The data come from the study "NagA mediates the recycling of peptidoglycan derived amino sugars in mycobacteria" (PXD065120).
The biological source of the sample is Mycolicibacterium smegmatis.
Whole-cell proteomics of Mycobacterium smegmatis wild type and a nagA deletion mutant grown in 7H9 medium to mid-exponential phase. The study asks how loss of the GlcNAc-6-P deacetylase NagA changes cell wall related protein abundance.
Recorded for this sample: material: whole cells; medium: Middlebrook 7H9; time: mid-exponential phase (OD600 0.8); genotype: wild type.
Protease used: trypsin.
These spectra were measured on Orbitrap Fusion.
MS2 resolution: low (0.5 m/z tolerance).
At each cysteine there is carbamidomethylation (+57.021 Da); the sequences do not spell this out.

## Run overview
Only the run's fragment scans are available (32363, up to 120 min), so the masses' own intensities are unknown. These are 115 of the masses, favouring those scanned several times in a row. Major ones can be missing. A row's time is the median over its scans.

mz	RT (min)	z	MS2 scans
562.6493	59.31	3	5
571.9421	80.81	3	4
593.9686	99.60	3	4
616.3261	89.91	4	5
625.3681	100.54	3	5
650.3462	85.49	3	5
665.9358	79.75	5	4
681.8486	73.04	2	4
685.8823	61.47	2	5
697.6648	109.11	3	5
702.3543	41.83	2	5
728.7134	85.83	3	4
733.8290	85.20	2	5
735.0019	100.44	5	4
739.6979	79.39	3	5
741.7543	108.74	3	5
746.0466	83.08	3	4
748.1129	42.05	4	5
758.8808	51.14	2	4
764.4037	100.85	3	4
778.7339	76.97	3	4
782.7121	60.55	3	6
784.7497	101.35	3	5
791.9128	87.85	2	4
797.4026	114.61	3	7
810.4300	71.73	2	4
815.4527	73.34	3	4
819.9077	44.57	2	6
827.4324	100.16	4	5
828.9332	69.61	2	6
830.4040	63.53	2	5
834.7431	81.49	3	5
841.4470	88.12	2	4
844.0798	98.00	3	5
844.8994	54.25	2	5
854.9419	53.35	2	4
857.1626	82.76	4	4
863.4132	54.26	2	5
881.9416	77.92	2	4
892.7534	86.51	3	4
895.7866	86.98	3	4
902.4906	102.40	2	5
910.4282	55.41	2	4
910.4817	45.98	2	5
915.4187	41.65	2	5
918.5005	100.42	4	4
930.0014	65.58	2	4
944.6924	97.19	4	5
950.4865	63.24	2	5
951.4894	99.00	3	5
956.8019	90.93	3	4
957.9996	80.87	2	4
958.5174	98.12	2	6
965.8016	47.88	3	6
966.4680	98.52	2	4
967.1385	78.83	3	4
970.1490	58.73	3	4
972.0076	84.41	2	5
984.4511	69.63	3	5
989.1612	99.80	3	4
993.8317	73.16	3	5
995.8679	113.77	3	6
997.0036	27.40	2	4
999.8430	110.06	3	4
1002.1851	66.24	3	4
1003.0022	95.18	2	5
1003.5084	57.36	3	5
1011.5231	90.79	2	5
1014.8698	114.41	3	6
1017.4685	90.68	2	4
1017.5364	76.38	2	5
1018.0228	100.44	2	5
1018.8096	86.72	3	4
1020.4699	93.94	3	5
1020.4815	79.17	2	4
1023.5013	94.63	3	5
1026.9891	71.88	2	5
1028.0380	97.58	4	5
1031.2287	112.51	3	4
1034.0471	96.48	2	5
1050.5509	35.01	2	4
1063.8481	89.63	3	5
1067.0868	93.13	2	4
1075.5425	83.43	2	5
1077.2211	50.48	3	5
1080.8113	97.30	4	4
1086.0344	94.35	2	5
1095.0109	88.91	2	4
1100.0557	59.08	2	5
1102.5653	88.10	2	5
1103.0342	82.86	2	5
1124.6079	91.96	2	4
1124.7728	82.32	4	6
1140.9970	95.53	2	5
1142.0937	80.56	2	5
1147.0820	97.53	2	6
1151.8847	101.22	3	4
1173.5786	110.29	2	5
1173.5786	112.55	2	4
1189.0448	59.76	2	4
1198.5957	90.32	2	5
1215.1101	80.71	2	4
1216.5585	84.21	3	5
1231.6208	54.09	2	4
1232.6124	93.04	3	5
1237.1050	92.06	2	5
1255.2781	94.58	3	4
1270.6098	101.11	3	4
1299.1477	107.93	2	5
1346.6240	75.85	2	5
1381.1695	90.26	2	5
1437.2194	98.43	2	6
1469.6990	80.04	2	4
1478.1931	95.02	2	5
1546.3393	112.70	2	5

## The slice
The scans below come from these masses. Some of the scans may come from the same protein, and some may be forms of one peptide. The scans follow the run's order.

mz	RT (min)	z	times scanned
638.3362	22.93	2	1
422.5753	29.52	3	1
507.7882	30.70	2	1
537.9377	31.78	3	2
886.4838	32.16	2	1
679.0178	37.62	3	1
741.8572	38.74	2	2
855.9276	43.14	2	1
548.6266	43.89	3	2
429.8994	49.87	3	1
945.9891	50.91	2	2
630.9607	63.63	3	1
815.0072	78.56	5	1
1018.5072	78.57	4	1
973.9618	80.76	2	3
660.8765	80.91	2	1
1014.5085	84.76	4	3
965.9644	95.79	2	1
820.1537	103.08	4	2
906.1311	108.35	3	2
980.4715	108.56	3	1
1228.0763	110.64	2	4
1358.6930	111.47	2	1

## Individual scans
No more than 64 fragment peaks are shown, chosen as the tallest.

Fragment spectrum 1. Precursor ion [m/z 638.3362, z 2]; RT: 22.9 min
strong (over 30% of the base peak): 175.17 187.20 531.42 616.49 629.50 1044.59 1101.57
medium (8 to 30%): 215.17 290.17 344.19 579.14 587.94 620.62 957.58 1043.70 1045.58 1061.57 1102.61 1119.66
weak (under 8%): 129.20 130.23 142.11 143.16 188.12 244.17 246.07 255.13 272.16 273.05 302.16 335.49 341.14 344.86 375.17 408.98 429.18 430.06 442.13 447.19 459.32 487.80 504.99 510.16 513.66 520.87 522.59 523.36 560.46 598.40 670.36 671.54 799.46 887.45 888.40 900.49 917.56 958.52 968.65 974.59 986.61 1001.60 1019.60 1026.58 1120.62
Identified fragments: 175.17 (y(1)), 290.17 (y(2)), 344.19 (y(5)++), 917.56 (y(7)), 459.32 (y(7)++), 974.59 (y(8)), 487.80 (y(8)++), 1061.57 (y(9)), 531.42 (y(9)++), 587.94 (y(10)++), 215.17 (b(2)), 302.16 (b(3)), 986.61 (b(9)), 1101.57 (b(10)), 272.16 (y(2)-H2O), 273.05 (y(2)-NH3), 429.18 (y(3)-NH3), 670.36 (y(5)-NH3), 799.46 (y(6)-NH3), 900.49 (y(7)-NH3), 957.58 (y(8)-NH3), 341.14 (b(4)-H2O), 968.65 (b(9)-H2O), 187.20 (a(2)), 629.50 (precursor-H2O++), 430.06 (y(3)-NH3 13C), 671.54 (y(5)-NH3 13C), 1102.61 (b(10) 13C)
Putative IDs:
  TLSGTEQIRDR (0.99)
From: PgPepO oligopeptidase Metallo peptidase MEROPS family M13 (MSMEI_0227, I7FCS2)

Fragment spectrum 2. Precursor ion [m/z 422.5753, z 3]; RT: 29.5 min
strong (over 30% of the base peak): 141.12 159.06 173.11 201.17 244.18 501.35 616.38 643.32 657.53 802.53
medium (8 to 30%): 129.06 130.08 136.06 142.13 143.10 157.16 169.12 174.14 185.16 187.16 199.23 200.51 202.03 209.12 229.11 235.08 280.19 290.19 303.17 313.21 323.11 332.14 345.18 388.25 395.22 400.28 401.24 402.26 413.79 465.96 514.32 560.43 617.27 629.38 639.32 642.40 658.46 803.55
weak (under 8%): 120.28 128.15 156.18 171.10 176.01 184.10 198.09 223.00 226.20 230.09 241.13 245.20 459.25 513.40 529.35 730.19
Identified fragments: 303.17 (y(2)), 501.35 (y(4)), 616.38 (y(5)), 802.53 (y(6)), 185.16 (b(2)), 157.16 (a(2) or y(1)-H2O), 159.06 (immonium W), 617.27 (y(5) 13C), 803.55 (y(6) 13C)
Putative IDs:
  IAAAHWDVVKR (0.99)
From: PgPepO oligopeptidase Metallo peptidase MEROPS family M13 (MSMEI_0227, I7FCS2)

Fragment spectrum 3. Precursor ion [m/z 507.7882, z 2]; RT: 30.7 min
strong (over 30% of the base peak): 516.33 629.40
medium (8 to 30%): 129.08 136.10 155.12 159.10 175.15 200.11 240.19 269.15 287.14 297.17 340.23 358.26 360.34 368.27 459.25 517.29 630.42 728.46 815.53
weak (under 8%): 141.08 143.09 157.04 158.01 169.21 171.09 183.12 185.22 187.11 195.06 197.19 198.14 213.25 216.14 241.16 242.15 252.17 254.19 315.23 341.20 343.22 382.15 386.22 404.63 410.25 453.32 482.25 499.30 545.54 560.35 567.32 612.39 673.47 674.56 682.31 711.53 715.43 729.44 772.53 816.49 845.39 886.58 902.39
Identified fragments: 175.15 (y(1)), 360.34 (y(3)), 459.25 (y(4)), 516.33 (y(5)), 629.40 (y(6)), 315.23 (y(6)++), 728.46 (y(7)), 815.53 (y(8)), 886.58 (y(9)), 129.08 (b(2)), 200.11 (b(3)), 287.14 (b(4)), 386.22 (b(5)), 343.22 (y(3)-NH3), 612.39 (y(6)-NH3), 711.53 (y(7)-NH3), 269.15 (b(4)-H2O), 368.27 (b(5)-H2O), 358.26 (a(5)), 517.29 (y(5) 13C), 630.42 (y(6) 13C), 729.44 (y(7) 13C), 816.49 (y(8) 13C)
Putative IDs:
  AGASVIGVNAR (0.99)
From: Indole-3-glycerol phosphate synthase (trpC, A0QX95)

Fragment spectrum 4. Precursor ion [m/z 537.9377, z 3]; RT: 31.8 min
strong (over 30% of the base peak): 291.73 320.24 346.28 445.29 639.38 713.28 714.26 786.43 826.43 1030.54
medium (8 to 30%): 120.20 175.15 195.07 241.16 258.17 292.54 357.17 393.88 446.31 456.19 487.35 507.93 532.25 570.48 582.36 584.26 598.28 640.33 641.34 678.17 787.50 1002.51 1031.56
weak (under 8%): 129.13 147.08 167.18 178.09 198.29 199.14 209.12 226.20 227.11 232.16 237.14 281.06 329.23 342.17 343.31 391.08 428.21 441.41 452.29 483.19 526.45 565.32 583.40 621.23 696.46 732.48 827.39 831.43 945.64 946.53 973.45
Identified fragments: 175.15 (y(1)), 232.16 (y(2)), 346.28 (y(3)), 445.29 (y(4)), 582.36 (y(5)), 291.73 (y(5)++), 639.38 (y(6)), 320.24 (y(6)++), 786.43 (y(7)), 393.88 (y(7)++), 507.93 (y(9)++), 678.17 (y(12)++), 258.17 (b(2)), 483.19 (b(4)), 598.28 (b(5)), 713.28 (b(6)), 357.17 (b(6)++), 826.43 (b(7)), 973.45 (b(8)), 487.35 (b(8)++), 1030.54 (b(9)), 584.26 (b(10)++), 329.23 (y(3)-NH3), 428.21 (y(4)-NH3), 241.16 (b(2)-NH3), 532.25 (precursor-H2O+++), 120.20 (immonium F), 446.31 (y(4) 13C), 583.40 (y(5) 13C), 640.33 (y(6) 13C), 714.26 (b(6) 13C), 787.50 (y(7) 13C), 827.39 (b(7) 13C), 1031.56 (b(9) 13C)
Putative IDs:
  TRPQDDLFGHVNGR (0.99)
From: PgPepO oligopeptidase Metallo peptidase MEROPS family M13 (MSMEI_0227, I7FCS2)

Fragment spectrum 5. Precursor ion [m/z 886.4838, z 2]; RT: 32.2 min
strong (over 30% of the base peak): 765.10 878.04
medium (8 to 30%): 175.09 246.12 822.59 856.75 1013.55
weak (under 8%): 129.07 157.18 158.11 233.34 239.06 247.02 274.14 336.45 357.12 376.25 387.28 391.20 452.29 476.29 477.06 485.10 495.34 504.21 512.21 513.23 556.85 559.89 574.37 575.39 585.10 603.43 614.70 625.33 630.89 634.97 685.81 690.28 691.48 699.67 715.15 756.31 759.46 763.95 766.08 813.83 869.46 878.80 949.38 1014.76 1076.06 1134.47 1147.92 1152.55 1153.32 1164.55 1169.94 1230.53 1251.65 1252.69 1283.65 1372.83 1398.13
Identified fragments: 175.09 (y(1)), 246.12 (y(2)), 625.33 (y(5)), 1013.55 (y(8)), 634.97 (y(10)++), 691.48 (y(11)++), 765.10 (y(12)++), 822.59 (y(13)++), 391.20 (b(3)), 504.21 (b(4)), 603.43 (b(5)), 759.46 (b(6)), 856.75 (b(7)), 574.37 (b(9)++), 630.89 (b(10)++), 763.95 (b(12)++), 158.11 (y(1)-NH3), 357.12 (y(3)-H2O), 1152.55 (y(9)-NH3), 1251.65 (y(10)-NH3), 476.29 (a(4)), 1252.69 (y(10)-NH3 13C)
Putative IDs:
  KDFIVRPYQIHEAR (0.99)
From: Indole-3-glycerol phosphate synthase (trpC, A0QX95)

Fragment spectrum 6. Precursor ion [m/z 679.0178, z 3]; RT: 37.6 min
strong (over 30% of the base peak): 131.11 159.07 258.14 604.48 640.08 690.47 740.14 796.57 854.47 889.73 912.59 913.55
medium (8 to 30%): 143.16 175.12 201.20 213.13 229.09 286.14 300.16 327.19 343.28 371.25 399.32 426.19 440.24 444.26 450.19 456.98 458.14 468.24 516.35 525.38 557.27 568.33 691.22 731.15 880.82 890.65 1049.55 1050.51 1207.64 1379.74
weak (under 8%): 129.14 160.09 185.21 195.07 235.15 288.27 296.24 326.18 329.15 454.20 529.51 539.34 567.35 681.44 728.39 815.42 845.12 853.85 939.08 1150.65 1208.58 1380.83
Identified fragments: 175.12 (y(1)), 343.28 (y(3)), 568.33 (y(5)), 728.39 (y(6)), 815.42 (y(7)), 912.59 (y(8)), 456.98 (y(8)++), 1049.55 (y(9)), 1150.65 (y(10)), 1207.64 (y(11)), 604.48 (y(11)++), 640.08 (y(12)++), 1379.74 (y(13)), 690.47 (y(13)++), 740.14 (y(14)++), 796.57 (y(15)++), 853.85 (y(16)++), 889.73 (y(17)++), 939.08 (y(18)++), 159.07 (b(2)), 258.14 (b(3)), 329.15 (b(4)), 444.26 (b(5)), 557.27 (b(6)), 229.09 (y(2)-NH3), 326.18 (y(3)-NH3), 454.20 (y(4)-NH3), 681.44 (y(13)-H2O++), 845.12 (y(16)-H2O++), 426.19 (b(5)-H2O), 539.34 (b(6)-H2O), 131.11 (a(2)), 525.38 (y(9)++ or y(15)-H2O+++), 913.55 (y(8) 13C), 1050.51 (y(9) 13C), 1208.58 (y(11) 13C), 1380.83 (y(13) 13C)
Putative IDs:
  SAVADLVTAGTHPSCPKPAR (0.99)
From: Indole-3-glycerol phosphate synthase (trpC, A0QX95)

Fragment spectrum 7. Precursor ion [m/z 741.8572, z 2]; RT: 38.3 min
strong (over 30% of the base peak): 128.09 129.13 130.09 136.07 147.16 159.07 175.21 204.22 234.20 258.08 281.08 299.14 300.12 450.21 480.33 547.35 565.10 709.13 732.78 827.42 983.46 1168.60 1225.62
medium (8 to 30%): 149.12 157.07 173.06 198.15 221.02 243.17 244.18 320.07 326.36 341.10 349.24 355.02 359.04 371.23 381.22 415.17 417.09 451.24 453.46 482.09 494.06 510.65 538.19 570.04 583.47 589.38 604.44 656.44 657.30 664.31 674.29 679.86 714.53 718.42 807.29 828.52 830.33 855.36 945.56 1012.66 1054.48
Identified fragments: 147.16 (y(1)), 234.20 (y(2)), 349.24 (y(3)), 450.21 (y(4)), 565.10 (y(5)), 664.31 (y(6)), 827.42 (y(7)), 983.46 (y(9)), 1054.48 (y(10)), 1168.60 (y(12)), 1225.62 (y(13)), 159.07 (b(2)), 258.08 (b(3)), 656.44 (b(9)), 129.13 (y(1)-H2O), 604.44 (y(13)-H2O++), 732.78 (precursor-H2O++), 136.07 (immonium Y), 451.24 (y(4) 13C), 828.52 (y(7) 13C)
Putative IDs:
  TGVGGGAGVYVDTDSK (0.99)
From: PgPepO oligopeptidase Metallo peptidase MEROPS family M13 (MSMEI_0227, I7FCS2)

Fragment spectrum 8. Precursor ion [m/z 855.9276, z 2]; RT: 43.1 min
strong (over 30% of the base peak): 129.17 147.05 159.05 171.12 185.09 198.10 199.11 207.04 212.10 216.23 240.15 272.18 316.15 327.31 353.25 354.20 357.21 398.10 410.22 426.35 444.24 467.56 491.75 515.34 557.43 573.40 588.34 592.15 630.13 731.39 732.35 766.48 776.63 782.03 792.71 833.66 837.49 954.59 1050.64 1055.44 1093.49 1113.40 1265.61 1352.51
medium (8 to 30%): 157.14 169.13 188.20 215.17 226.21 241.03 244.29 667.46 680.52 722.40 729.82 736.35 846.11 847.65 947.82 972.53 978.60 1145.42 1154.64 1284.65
Compared with scan 6, the neutral mass is about 324.19 Da lighter. Shared peaks include scan 6's b(2) and b(5). Shifted by that mass: that scan's y(5) to 244.29 (y(2) here), y(8) to 588.34 (y(5) here), y(13) to 1055.44 (y(10) here).
Identified fragments: 147.05 (y(1)), 244.29 (y(2)), 588.34 (y(5)), 954.59 (y(9)), 1055.44 (y(10)), 1154.64 (y(11)), 159.05 (b(2)), 444.24 (b(5)), 129.17 (y(1)-H2O), 226.21 (y(2)-H2O), 240.15 (b(3)-H2O), 847.65 (precursor-NH3++)
Putative IDs:
  SAVADLVTAGTHPSCPK (0.99)
From: Indole-3-glycerol phosphate synthase (trpC, A0QX95)

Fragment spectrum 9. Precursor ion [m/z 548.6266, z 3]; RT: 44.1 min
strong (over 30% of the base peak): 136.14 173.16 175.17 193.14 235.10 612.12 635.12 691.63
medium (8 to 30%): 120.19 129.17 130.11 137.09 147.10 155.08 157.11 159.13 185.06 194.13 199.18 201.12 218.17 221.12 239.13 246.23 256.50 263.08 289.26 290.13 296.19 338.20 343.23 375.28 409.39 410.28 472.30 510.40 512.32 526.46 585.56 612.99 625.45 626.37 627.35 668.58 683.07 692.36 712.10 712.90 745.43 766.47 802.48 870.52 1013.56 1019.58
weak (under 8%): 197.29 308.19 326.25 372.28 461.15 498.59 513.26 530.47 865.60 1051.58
Compared with scan 5, the neutral mass is about 128.10 Da lighter. Recurring here: that scan's y(1), y(2), y(5), y(8), y(10)++ and y(11)++. Shifted by that mass: scan 5's b(3) to 263.08 (b(2) here).
Identified fragments: 175.17 (y(1)), 246.23 (y(2)), 375.28 (y(3)), 512.32 (y(4)), 625.45 (y(5)), 1013.56 (y(8)), 585.56 (y(9)++), 635.12 (y(10)++), 691.63 (y(11)++), 263.08 (b(2)), 1019.58 (b(8)), 157.11 (y(1)-H2O), 235.10 (a(2)), 510.40 (b(8)++ or y(12)+++), 120.19 (immonium F), 136.14 (immonium Y), 513.26 (y(4) 13C)
Putative IDs:
  DFIVRPYQIHEAR (0.99)
From: Indole-3-glycerol phosphate synthase (trpC, A0QX95)

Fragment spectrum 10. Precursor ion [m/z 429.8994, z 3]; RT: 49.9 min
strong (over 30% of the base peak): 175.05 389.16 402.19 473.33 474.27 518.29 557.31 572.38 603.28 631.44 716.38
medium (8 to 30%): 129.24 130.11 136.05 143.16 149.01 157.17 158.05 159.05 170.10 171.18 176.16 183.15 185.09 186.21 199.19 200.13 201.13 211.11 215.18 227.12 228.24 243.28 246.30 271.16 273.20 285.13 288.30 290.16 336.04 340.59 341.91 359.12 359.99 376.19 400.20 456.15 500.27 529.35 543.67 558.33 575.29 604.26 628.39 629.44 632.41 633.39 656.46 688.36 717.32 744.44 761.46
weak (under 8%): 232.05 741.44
Identified fragments: 175.05 (y(1)), 288.30 (y(2)), 402.19 (y(3)), 473.33 (y(4)), 572.38 (y(5)), 228.24 (b(2)), 603.28 (b(5)), 716.38 (b(6)), 557.31 (b(10)++), 157.17 (y(1)-H2O), 271.16 (y(2)-NH3), 211.11 (b(2)-NH3), 200.13 (a(2)), 359.12 (b(3) or b(6)++), 604.26 (b(5) 13C), 717.32 (b(6) 13C)
Putative IDs:
  ARMDELVANLR (0.99)
From: PgPepO oligopeptidase Metallo peptidase MEROPS family M13 (MSMEI_0227, I7FCS2)

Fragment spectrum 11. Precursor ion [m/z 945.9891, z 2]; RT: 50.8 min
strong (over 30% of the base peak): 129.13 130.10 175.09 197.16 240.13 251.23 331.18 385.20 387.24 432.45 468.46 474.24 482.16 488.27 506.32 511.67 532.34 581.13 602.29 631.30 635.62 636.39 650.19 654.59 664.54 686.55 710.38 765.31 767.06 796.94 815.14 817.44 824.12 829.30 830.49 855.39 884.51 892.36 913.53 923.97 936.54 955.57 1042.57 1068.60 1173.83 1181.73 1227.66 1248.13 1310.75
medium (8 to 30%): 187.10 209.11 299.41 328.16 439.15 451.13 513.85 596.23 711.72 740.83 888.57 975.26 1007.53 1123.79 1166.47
Identified fragments: 331.18 (y(3)), 468.46 (y(4)), 664.54 (y(6)), 884.51 (y(8)), 955.57 (y(9)), 1068.60 (y(10)), 1181.73 (y(11)), 1310.75 (y(12)), 824.12 (y(15)++), 888.57 (y(16)++), 581.13 (b(5)), 710.38 (b(6)), 936.54 (b(8)), 1007.53 (b(9)), 1227.66 (b(11)), 129.13 (y(1)-H2O), 451.13 (y(4)-NH3)
Putative IDs:
  DEQHAEILAGYPVHIAK (0.99)
From: PgPepO oligopeptidase Metallo peptidase MEROPS family M13 (MSMEI_0227, I7FCS2)

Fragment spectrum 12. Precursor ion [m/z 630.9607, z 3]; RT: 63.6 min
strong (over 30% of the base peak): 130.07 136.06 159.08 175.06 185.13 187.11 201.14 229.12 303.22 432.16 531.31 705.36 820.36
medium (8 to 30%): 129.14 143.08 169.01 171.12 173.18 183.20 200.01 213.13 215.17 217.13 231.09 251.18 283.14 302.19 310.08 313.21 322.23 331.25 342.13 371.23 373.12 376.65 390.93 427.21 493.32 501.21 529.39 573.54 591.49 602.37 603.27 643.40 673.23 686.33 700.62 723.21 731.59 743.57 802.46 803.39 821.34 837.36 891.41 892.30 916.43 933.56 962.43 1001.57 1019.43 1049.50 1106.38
Identified fragments: 175.06 (y(1)), 303.22 (y(2)), 432.16 (y(3)), 705.36 (y(6)), 820.36 (y(7)), 891.41 (y(8)), 962.43 (y(9)), 1019.43 (y(10)), 1106.38 (y(11)), 229.12 (b(2)), 342.13 (b(3)), 643.40 (b(6)), 201.14 (a(2)), 686.33 (a(7)), 501.21 (b(11)++ or y(10)-H2O++), 821.34 (y(7) 13C), 892.30 (y(8) 13C)
Putative IDs:
  DLITEAAASGAADGTDEQR (0.99)
From: PgPepO oligopeptidase Metallo peptidase MEROPS family M13 (MSMEI_0227, I7FCS2)

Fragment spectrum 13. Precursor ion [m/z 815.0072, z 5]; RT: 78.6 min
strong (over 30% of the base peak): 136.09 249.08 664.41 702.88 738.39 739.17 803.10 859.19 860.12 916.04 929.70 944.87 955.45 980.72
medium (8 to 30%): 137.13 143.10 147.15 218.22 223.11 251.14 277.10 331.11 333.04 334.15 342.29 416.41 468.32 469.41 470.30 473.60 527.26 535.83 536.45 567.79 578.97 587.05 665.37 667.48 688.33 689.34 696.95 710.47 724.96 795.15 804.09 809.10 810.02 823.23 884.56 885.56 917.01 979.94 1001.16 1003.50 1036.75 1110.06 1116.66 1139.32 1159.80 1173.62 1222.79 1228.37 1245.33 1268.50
Relative to scan 11, the neutral mass is about 2180.04 Da heavier. Shared peaks include that scan's y(3), y(4), y(6), y(8) and y(9).
Identified fragments: 147.15 (y(1)), 218.22 (y(2)), 331.11 (y(3)), 468.32 (y(4)), 664.41 (y(6)), 884.56 (y(8)), 955.45 (y(9)), 1222.79 (y(21)++), 277.10 (b(2)), 527.26 (b(4)), 1003.50 (b(9)), 1116.66 (b(10)), 1173.62 (b(11)), 249.08 (a(2)), 136.09 (immonium Y), 665.37 (y(6) 13C)
Putative IDs:
  YLLHM(ox)GQSGIGLPDESYFRDEQHAEILAGYPVHIAK (0.99)
From: PgPepO oligopeptidase Metallo peptidase MEROPS family M13 (MSMEI_0227, I7FCS2)

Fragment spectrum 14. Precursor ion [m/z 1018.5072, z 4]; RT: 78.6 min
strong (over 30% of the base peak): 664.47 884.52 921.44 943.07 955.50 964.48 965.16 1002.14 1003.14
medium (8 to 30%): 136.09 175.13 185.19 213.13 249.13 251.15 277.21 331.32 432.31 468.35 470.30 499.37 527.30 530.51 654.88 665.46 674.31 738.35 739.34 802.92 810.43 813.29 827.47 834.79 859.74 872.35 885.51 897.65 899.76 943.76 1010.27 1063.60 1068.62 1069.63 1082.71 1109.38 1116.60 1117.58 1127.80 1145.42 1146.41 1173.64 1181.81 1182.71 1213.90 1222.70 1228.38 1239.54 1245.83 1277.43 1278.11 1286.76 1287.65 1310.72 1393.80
The same neutral mass as scan 13, at another charge and at about the same time. Shared peaks include scan 13's b(10), b(11), y(3), y(4), y(6), y(8), y(9) and y(21)++.
Identified fragments: 331.32 (y(3)), 468.35 (y(4)), 664.47 (y(6)), 827.47 (y(7)), 884.52 (y(8)), 955.50 (y(9)), 1068.62 (y(10)), 1181.81 (y(11)), 1310.72 (y(12)), 1222.70 (y(21)++), 277.21 (b(2)), 527.30 (b(4)), 674.31 (b(5)), 1116.60 (b(10)), 1173.64 (b(11)), 1286.76 (b(12)), 1277.43 (b(22)++), 921.44 (b(24)+++), 964.48 (b(25)+++), 1002.14 (b(26)+++), 810.43 (y(7)-NH3), 1278.11 (y(22)-H2O++), 249.13 (a(2)), 499.37 (a(4)), 136.09 (immonium Y), 665.46 (y(6) 13C), 885.51 (y(8) 13C), 1287.65 (b(12) 13C)
Putative IDs:
  YLLHM(ox)GQSGIGLPDESYFRDEQHAEILAGYPVHIAK (0.99)
From: PgPepO oligopeptidase Metallo peptidase MEROPS family M13 (MSMEI_0227, I7FCS2)

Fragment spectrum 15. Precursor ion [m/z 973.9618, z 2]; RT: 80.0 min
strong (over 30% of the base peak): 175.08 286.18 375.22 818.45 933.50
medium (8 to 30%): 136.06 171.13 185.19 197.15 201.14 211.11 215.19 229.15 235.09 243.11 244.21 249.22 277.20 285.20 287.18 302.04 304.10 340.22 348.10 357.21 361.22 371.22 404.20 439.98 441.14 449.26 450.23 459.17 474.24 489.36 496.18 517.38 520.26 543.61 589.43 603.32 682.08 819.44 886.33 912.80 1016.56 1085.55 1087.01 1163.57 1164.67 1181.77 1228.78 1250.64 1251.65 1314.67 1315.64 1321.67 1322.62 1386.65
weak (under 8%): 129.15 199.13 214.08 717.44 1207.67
Identified fragments: 175.08 (y(1)), 304.10 (y(2)), 375.22 (y(3)), 589.43 (y(5)), 717.44 (y(6)), 818.45 (y(7)), 933.50 (y(8)), 1314.67 (y(11)), 171.13 (b(2)), 286.18 (b(3)), 357.21 (y(3)-H2O), 371.22 (a(4)), 136.06 (immonium Y), 819.44 (y(7) 13C), 1315.64 (y(11) 13C)
Putative IDs:
  IGDLYASFM(ox)DTQTIAER (0.99)
From: PgPepO oligopeptidase Metallo peptidase MEROPS family M13 (MSMEI_0227, I7FCS2)

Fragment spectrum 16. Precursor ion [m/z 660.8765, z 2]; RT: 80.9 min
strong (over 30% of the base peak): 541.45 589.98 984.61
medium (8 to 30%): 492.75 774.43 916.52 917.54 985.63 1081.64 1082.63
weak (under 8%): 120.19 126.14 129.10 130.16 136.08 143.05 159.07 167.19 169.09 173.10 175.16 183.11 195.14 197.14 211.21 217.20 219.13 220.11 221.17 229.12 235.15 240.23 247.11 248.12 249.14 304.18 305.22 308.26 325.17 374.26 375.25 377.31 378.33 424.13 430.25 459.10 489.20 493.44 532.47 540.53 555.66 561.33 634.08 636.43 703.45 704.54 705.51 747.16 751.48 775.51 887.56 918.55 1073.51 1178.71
Identified fragments: 175.16 (y(1)), 430.25 (y(4)), 561.33 (y(5)), 774.43 (y(7)), 887.56 (y(8)), 984.61 (y(9)), 492.75 (y(9)++), 1081.64 (y(10)), 541.45 (y(10)++), 1178.71 (y(11)), 589.98 (y(11)++), 143.05 (b(2)), 240.23 (b(3)), 775.51 (y(7) 13C), 985.63 (y(9) 13C), 1082.63 (y(10) 13C)
Putative IDs:
  AAPPPLNVMAALR (0.99)
From: Indole-3-glycerol phosphate synthase (trpC, A0QX95)

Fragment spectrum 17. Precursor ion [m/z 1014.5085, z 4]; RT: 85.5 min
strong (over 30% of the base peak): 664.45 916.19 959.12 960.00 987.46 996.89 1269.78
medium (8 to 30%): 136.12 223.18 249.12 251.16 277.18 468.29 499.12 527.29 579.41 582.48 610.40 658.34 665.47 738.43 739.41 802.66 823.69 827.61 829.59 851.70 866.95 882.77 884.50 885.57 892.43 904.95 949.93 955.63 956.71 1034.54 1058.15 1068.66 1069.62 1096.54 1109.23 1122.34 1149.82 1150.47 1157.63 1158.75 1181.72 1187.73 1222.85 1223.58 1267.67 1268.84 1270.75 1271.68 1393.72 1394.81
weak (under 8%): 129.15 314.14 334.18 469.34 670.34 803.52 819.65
Against scan 13, this peptide measures about 15.99 Da lighter. Recurring here: scan 13's b(2), b(4), y(4), y(6), y(8) and y(9). Moved by the same mass: that scan's b(9) to 987.46, b(11) to 1157.63.
Identified fragments: 468.29 (y(4)), 664.45 (y(6)), 827.61 (y(7)), 884.50 (y(8)), 955.63 (y(9)), 1068.66 (y(10)), 1181.72 (y(11)), 277.18 (b(2)), 527.29 (b(4)), 658.34 (b(5)), 987.46 (b(9)), 1157.63 (b(11)), 579.41 (b(11)++), 892.43 (b(23)+++), 916.19 (b(24)+++), 959.12 (b(25)+++), 996.89 (b(26)+++), 1034.54 (b(27)+++), 1058.15 (b(28)+++), 129.15 (y(1)-H2O), 314.14 (y(3)-NH3), 249.12 (a(2)), 1222.85 (y(21)++ or y(33)+++), 136.12 (immonium Y), 469.34 (y(4) 13C), 665.47 (y(6) 13C), 885.57 (y(8) 13C), 1158.75 (b(11) 13C)
Putative IDs:
  YLLHMGQSGIGLPDESYFRDEQHAEILAGYPVHIAK (0.99)
From: PgPepO oligopeptidase Metallo peptidase MEROPS family M13 (MSMEI_0227, I7FCS2)

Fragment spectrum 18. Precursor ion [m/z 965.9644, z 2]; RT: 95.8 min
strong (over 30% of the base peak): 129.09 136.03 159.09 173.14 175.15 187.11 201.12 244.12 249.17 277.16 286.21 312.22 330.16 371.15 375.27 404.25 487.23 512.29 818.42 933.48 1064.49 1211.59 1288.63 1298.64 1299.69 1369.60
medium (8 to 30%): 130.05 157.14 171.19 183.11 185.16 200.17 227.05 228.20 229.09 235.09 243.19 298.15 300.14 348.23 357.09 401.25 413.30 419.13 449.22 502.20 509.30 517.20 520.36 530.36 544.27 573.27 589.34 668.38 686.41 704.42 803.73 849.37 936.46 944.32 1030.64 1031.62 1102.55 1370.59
Against scan 15, this peptide measures about 15.99 Da lighter. Recurring here: that scan's b(2), b(3), y(1), y(3), y(5), y(7) and y(8). Moved by the same mass: scan 15's y(11) to 1298.64.
Identified fragments: 175.15 (y(1)), 375.27 (y(3)), 589.34 (y(5)), 818.42 (y(7)), 933.48 (y(8)), 1064.49 (y(9)), 1211.59 (y(10)), 1298.64 (y(11)), 1369.60 (y(12)), 171.19 (b(2)), 286.21 (b(3)), 157.14 (y(1)-H2O), 544.27 (b(5)-H2O), 849.37 (b(8)-H2O), 136.03 (immonium Y), 1299.69 (y(11) 13C), 1370.59 (y(12) 13C)
Putative IDs:
  IGDLYASFMDTQTIAER (0.99)
From: PgPepO oligopeptidase Metallo peptidase MEROPS family M13 (MSMEI_0227, I7FCS2)

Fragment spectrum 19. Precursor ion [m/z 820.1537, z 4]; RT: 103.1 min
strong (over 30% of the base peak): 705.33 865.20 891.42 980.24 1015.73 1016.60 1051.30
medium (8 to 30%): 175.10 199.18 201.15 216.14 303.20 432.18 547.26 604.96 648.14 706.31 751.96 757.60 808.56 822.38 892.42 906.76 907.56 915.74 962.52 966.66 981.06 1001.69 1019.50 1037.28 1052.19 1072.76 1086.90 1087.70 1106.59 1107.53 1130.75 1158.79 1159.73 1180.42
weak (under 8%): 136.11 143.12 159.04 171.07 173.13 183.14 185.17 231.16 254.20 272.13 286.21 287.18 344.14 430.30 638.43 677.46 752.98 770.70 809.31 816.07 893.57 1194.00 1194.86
Relative to scan 12, the neutral mass is about 1386.73 Da heavier. Shared peaks include that scan's y(1), y(2), y(3), y(6), y(8), y(10) and y(11).
Identified fragments: 175.10 (y(1)), 303.20 (y(2)), 432.18 (y(3)), 547.26 (y(4)), 705.33 (y(6)), 891.42 (y(8)), 1019.50 (y(10)), 1106.59 (y(11)), 751.96 (b(12)++), 808.56 (b(13)++), 865.20 (b(14)++), 915.74 (b(15)++), 980.24 (b(16)++), 1015.73 (b(17)++), 1051.30 (b(18)++), 1086.90 (b(19)++), 1158.79 (b(21)++), 1194.00 (b(22)++), 286.21 (y(2)-NH3), 906.76 (b(15)-H2O++), 199.18 (a(2)), 962.52 (y(9) or a(8)), 136.11 (immonium Y), 706.31 (y(6) 13C), 892.42 (y(8) 13C), 1107.53 (y(11) 13C)
Putative IDs:
  LLYDRAEEQIRDLITEAAASGAADGTDEQR (0.99)
From: PgPepO oligopeptidase Metallo peptidase MEROPS family M13 (MSMEI_0227, I7FCS2)

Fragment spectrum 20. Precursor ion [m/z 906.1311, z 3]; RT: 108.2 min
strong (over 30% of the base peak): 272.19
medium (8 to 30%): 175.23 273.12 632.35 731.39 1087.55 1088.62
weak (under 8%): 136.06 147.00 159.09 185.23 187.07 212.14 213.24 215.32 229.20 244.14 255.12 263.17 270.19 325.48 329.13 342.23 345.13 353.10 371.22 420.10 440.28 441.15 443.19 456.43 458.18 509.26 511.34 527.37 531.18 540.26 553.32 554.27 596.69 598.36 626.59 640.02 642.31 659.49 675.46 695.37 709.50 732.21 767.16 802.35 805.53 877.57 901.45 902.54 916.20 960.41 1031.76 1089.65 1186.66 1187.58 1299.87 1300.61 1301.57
Identified fragments: 175.23 (y(1)), 272.19 (y(2)), 531.18 (y(5)), 632.35 (y(6)), 731.39 (y(7)), 901.45 (y(9)), 1087.55 (y(11)), 159.09 (b(2)), 345.13 (b(4)), 458.18 (b(5)), 642.31 (b(7)), 805.53 (b(8)), 709.50 (b(16)++), 255.12 (y(2)-NH3), 212.14 (b(3)-H2O), 440.28 (b(5)-H2O), 553.32 (b(6)-H2O), 1300.61 (b(15)-H2O), 136.06 (immonium Y), 732.21 (y(7) 13C), 1301.57 (b(15)-H2O 13C)
Putative IDs:
  GTADLLAYAGAGADAVLVGEGLVTSGDPR (0.99)
From: Indole-3-glycerol phosphate synthase (trpC, A0QX95)

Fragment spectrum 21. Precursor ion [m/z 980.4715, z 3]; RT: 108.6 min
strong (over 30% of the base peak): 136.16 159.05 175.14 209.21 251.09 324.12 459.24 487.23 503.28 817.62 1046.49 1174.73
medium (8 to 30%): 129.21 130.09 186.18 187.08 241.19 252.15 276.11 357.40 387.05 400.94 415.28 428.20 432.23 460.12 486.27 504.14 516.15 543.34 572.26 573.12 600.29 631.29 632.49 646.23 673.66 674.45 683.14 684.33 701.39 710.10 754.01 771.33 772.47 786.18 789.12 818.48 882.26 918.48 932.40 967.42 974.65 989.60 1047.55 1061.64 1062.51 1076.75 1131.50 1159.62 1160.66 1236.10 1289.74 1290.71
Identified fragments: 175.14 (y(1)), 432.23 (y(3)), 503.28 (y(4)), 631.29 (y(5)), 817.62 (y(6)), 932.40 (y(7)), 1061.64 (y(8)), 1174.73 (y(9)), 1289.74 (y(10)), 710.10 (y(11)++), 789.12 (y(13)++), 882.26 (y(14)++), 967.42 (y(16)++), 415.28 (y(3)-NH3), 209.21 (b(2)-NH3), 324.12 (b(3)-NH3), 487.23 (b(4)-NH3), 600.29 (b(5)-NH3), 701.39 (b(6)-NH3), 771.33 (b(7)-H2O), 918.48 (b(8)-H2O), 1046.49 (b(10)-H2O), 1159.62 (b(11)-H2O), 486.27 (b(4)-H2O or y(4)-NH3), 974.65 (precursor-H2O+++), 136.16 (immonium Y), 159.05 (immonium W), 818.48 (y(6) 13C), 1160.66 (b(11)-H2O 13C)
Putative IDs:
  QPDYLTAFAGLWASEDLEDWKAWAR (0.99)
From: PgPepO oligopeptidase Metallo peptidase MEROPS family M13 (MSMEI_0227, I7FCS2)

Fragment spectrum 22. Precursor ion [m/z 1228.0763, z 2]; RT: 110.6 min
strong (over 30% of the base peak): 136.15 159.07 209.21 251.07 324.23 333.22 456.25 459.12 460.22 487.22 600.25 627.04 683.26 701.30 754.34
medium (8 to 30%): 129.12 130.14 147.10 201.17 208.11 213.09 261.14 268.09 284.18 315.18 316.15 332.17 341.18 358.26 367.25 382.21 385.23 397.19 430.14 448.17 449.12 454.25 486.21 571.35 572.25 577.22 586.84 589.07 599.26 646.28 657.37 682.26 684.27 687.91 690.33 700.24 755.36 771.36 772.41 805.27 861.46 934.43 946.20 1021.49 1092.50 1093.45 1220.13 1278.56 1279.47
Relative to scan 21, this peptide measures about 484.25 Da lighter. Moved by the same mass: that scan's y(5) to 147.10 (y(1) here), y(6) to 333.22 (y(2) here), y(7) to 448.17 (y(3) here), y(8) to 577.22 (y(4) here), y(9) to 690.33 (y(5) here).
Identified fragments: 147.10 (y(1)), 333.22 (y(2)), 448.17 (y(3)), 577.22 (y(4)), 690.33 (y(5)), 805.27 (y(6)), 934.43 (y(7)), 1021.49 (y(8)), 1092.50 (y(9)), 1278.56 (y(10)), 341.18 (b(3)), 129.12 (y(1)-H2O), 315.18 (y(2)-H2O), 316.15 (y(2)-NH3), 208.11 (b(2)-H2O), 486.21 (b(4)-H2O), 487.22 (b(4)-NH3), 599.26 (b(5)-H2O), 600.25 (b(5)-NH3), 700.24 (b(6)-H2O), 701.30 (b(6)-NH3), 771.36 (b(7)-H2O), 772.41 (b(7)-NH3), 136.15 (immonium Y), 159.07 (immonium W), 1279.47 (y(10) 13C)
Putative IDs:
  QPDYLTAFAGLWASEDLEDWK (0.99)
From: PgPepO oligopeptidase Metallo peptidase MEROPS family M13 (MSMEI_0227, I7FCS2)

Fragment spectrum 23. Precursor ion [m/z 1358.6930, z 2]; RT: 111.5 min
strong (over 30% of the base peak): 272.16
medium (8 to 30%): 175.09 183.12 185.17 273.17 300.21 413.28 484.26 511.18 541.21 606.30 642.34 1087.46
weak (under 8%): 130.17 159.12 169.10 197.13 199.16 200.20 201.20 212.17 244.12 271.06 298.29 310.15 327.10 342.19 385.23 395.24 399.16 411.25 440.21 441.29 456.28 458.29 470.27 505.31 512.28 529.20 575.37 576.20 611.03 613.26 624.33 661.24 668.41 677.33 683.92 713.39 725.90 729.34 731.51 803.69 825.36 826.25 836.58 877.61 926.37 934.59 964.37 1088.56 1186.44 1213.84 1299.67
The same neutral mass as scan 20, in a different charge state, but 3 min later. The peaks in common include scan 20's b(2), b(5), b(7), y(1), y(2) and y(11).
Identified fragments: 175.09 (y(1)), 272.16 (y(2)), 1087.46 (y(11)), 1299.67 (y(13)), 159.12 (b(2)), 458.29 (b(5)), 642.34 (b(7)), 713.39 (y(7)-H2O), 212.17 (b(3)-H2O), 327.10 (b(4)-H2O), 440.21 (b(5)-H2O), 624.33 (b(7)-H2O), 1088.56 (y(11) 13C)
Putative IDs:
  GTADLLAYAGAGADAVLVGEGLVTSGDPR (0.85)
From: Indole-3-glycerol phosphate synthase (trpC, A0QX95)

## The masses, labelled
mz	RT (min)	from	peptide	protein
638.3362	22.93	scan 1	TLSGTEQIRDR	PgPepO oligopeptidase Metallo peptidase MEROPS family M13 (I7FCS2)
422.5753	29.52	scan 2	IAAAHWDVVKR	PgPepO oligopeptidase Metallo peptidase MEROPS family M13 (I7FCS2)
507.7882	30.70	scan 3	AGASVIGVNAR	trpC
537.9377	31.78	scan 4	TRPQDDLFGHVNGR	PgPepO oligopeptidase Metallo peptidase MEROPS family M13 (I7FCS2)
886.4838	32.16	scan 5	KDFIVRPYQIHEAR	trpC
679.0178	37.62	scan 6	SAVADLVTAGTHPSCPKPAR	trpC
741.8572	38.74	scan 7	TGVGGGAGVYVDTDSK	PgPepO oligopeptidase Metallo peptidase MEROPS family M13 (I7FCS2)
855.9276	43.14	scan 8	SAVADLVTAGTHPSCPK	trpC
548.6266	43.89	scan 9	DFIVRPYQIHEAR	trpC
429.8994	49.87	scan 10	ARMDELVANLR	PgPepO oligopeptidase Metallo peptidase MEROPS family M13 (I7FCS2)
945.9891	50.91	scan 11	DEQHAEILAGYPVHIAK	PgPepO oligopeptidase Metallo peptidase MEROPS family M13 (I7FCS2)
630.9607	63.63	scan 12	DLITEAAASGAADGTDEQR	PgPepO oligopeptidase Metallo peptidase MEROPS family M13 (I7FCS2)
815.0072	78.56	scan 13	YLLHM(ox)GQSGIGLPDESYFRDEQHAEILAGYPVHIAK	PgPepO oligopeptidase Metallo peptidase MEROPS family M13 (I7FCS2)
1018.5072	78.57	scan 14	YLLHM(ox)GQSGIGLPDESYFRDEQHAEILAGYPVHIAK	PgPepO oligopeptidase Metallo peptidase MEROPS family M13 (I7FCS2)
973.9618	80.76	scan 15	IGDLYASFM(ox)DTQTIAER	PgPepO oligopeptidase Metallo peptidase MEROPS family M13 (I7FCS2)
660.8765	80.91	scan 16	AAPPPLNVMAALR	trpC
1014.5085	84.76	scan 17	YLLHMGQSGIGLPDESYFRDEQHAEILAGYPVHIAK	PgPepO oligopeptidase Metallo peptidase MEROPS family M13 (I7FCS2)
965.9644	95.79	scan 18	IGDLYASFMDTQTIAER	PgPepO oligopeptidase Metallo peptidase MEROPS family M13 (I7FCS2)
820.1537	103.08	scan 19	LLYDRAEEQIRDLITEAAASGAADGTDEQR	PgPepO oligopeptidase Metallo peptidase MEROPS family M13 (I7FCS2)
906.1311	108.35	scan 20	GTADLLAYAGAGADAVLVGEGLVTSGDPR	trpC
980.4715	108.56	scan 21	QPDYLTAFAGLWASEDLEDWKAWAR	PgPepO oligopeptidase Metallo peptidase MEROPS family M13 (I7FCS2)
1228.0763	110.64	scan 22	QPDYLTAFAGLWASEDLEDWK	PgPepO oligopeptidase Metallo peptidase MEROPS family M13 (I7FCS2)
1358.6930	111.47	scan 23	GTADLLAYAGAGADAVLVGEGLVTSGDPR	trpC

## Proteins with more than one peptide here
- Scans 1, 2, 4, 7, 10, 11, 12, 13, 14, 15, 17, 18, 19, 21 and 22: 12 peptides of PgPepO oligopeptidase Metallo peptidase MEROPS family M13 (MSMEI_0227, I7FCS2). These scans cover residues 27-40, 59-105, 136-151, 156-191, 215-225, 270-294, 320-330 and 361-371 of its 666 residues.
- Scans 3, 5, 6, 8, 9, 16, 20 and 23: 7 peptides of Indole-3-glycerol phosphate synthase (trpC, A0QX95). These scans cover residues 36-48, 119-132, 181-191 and 224-272 of its 272 residues.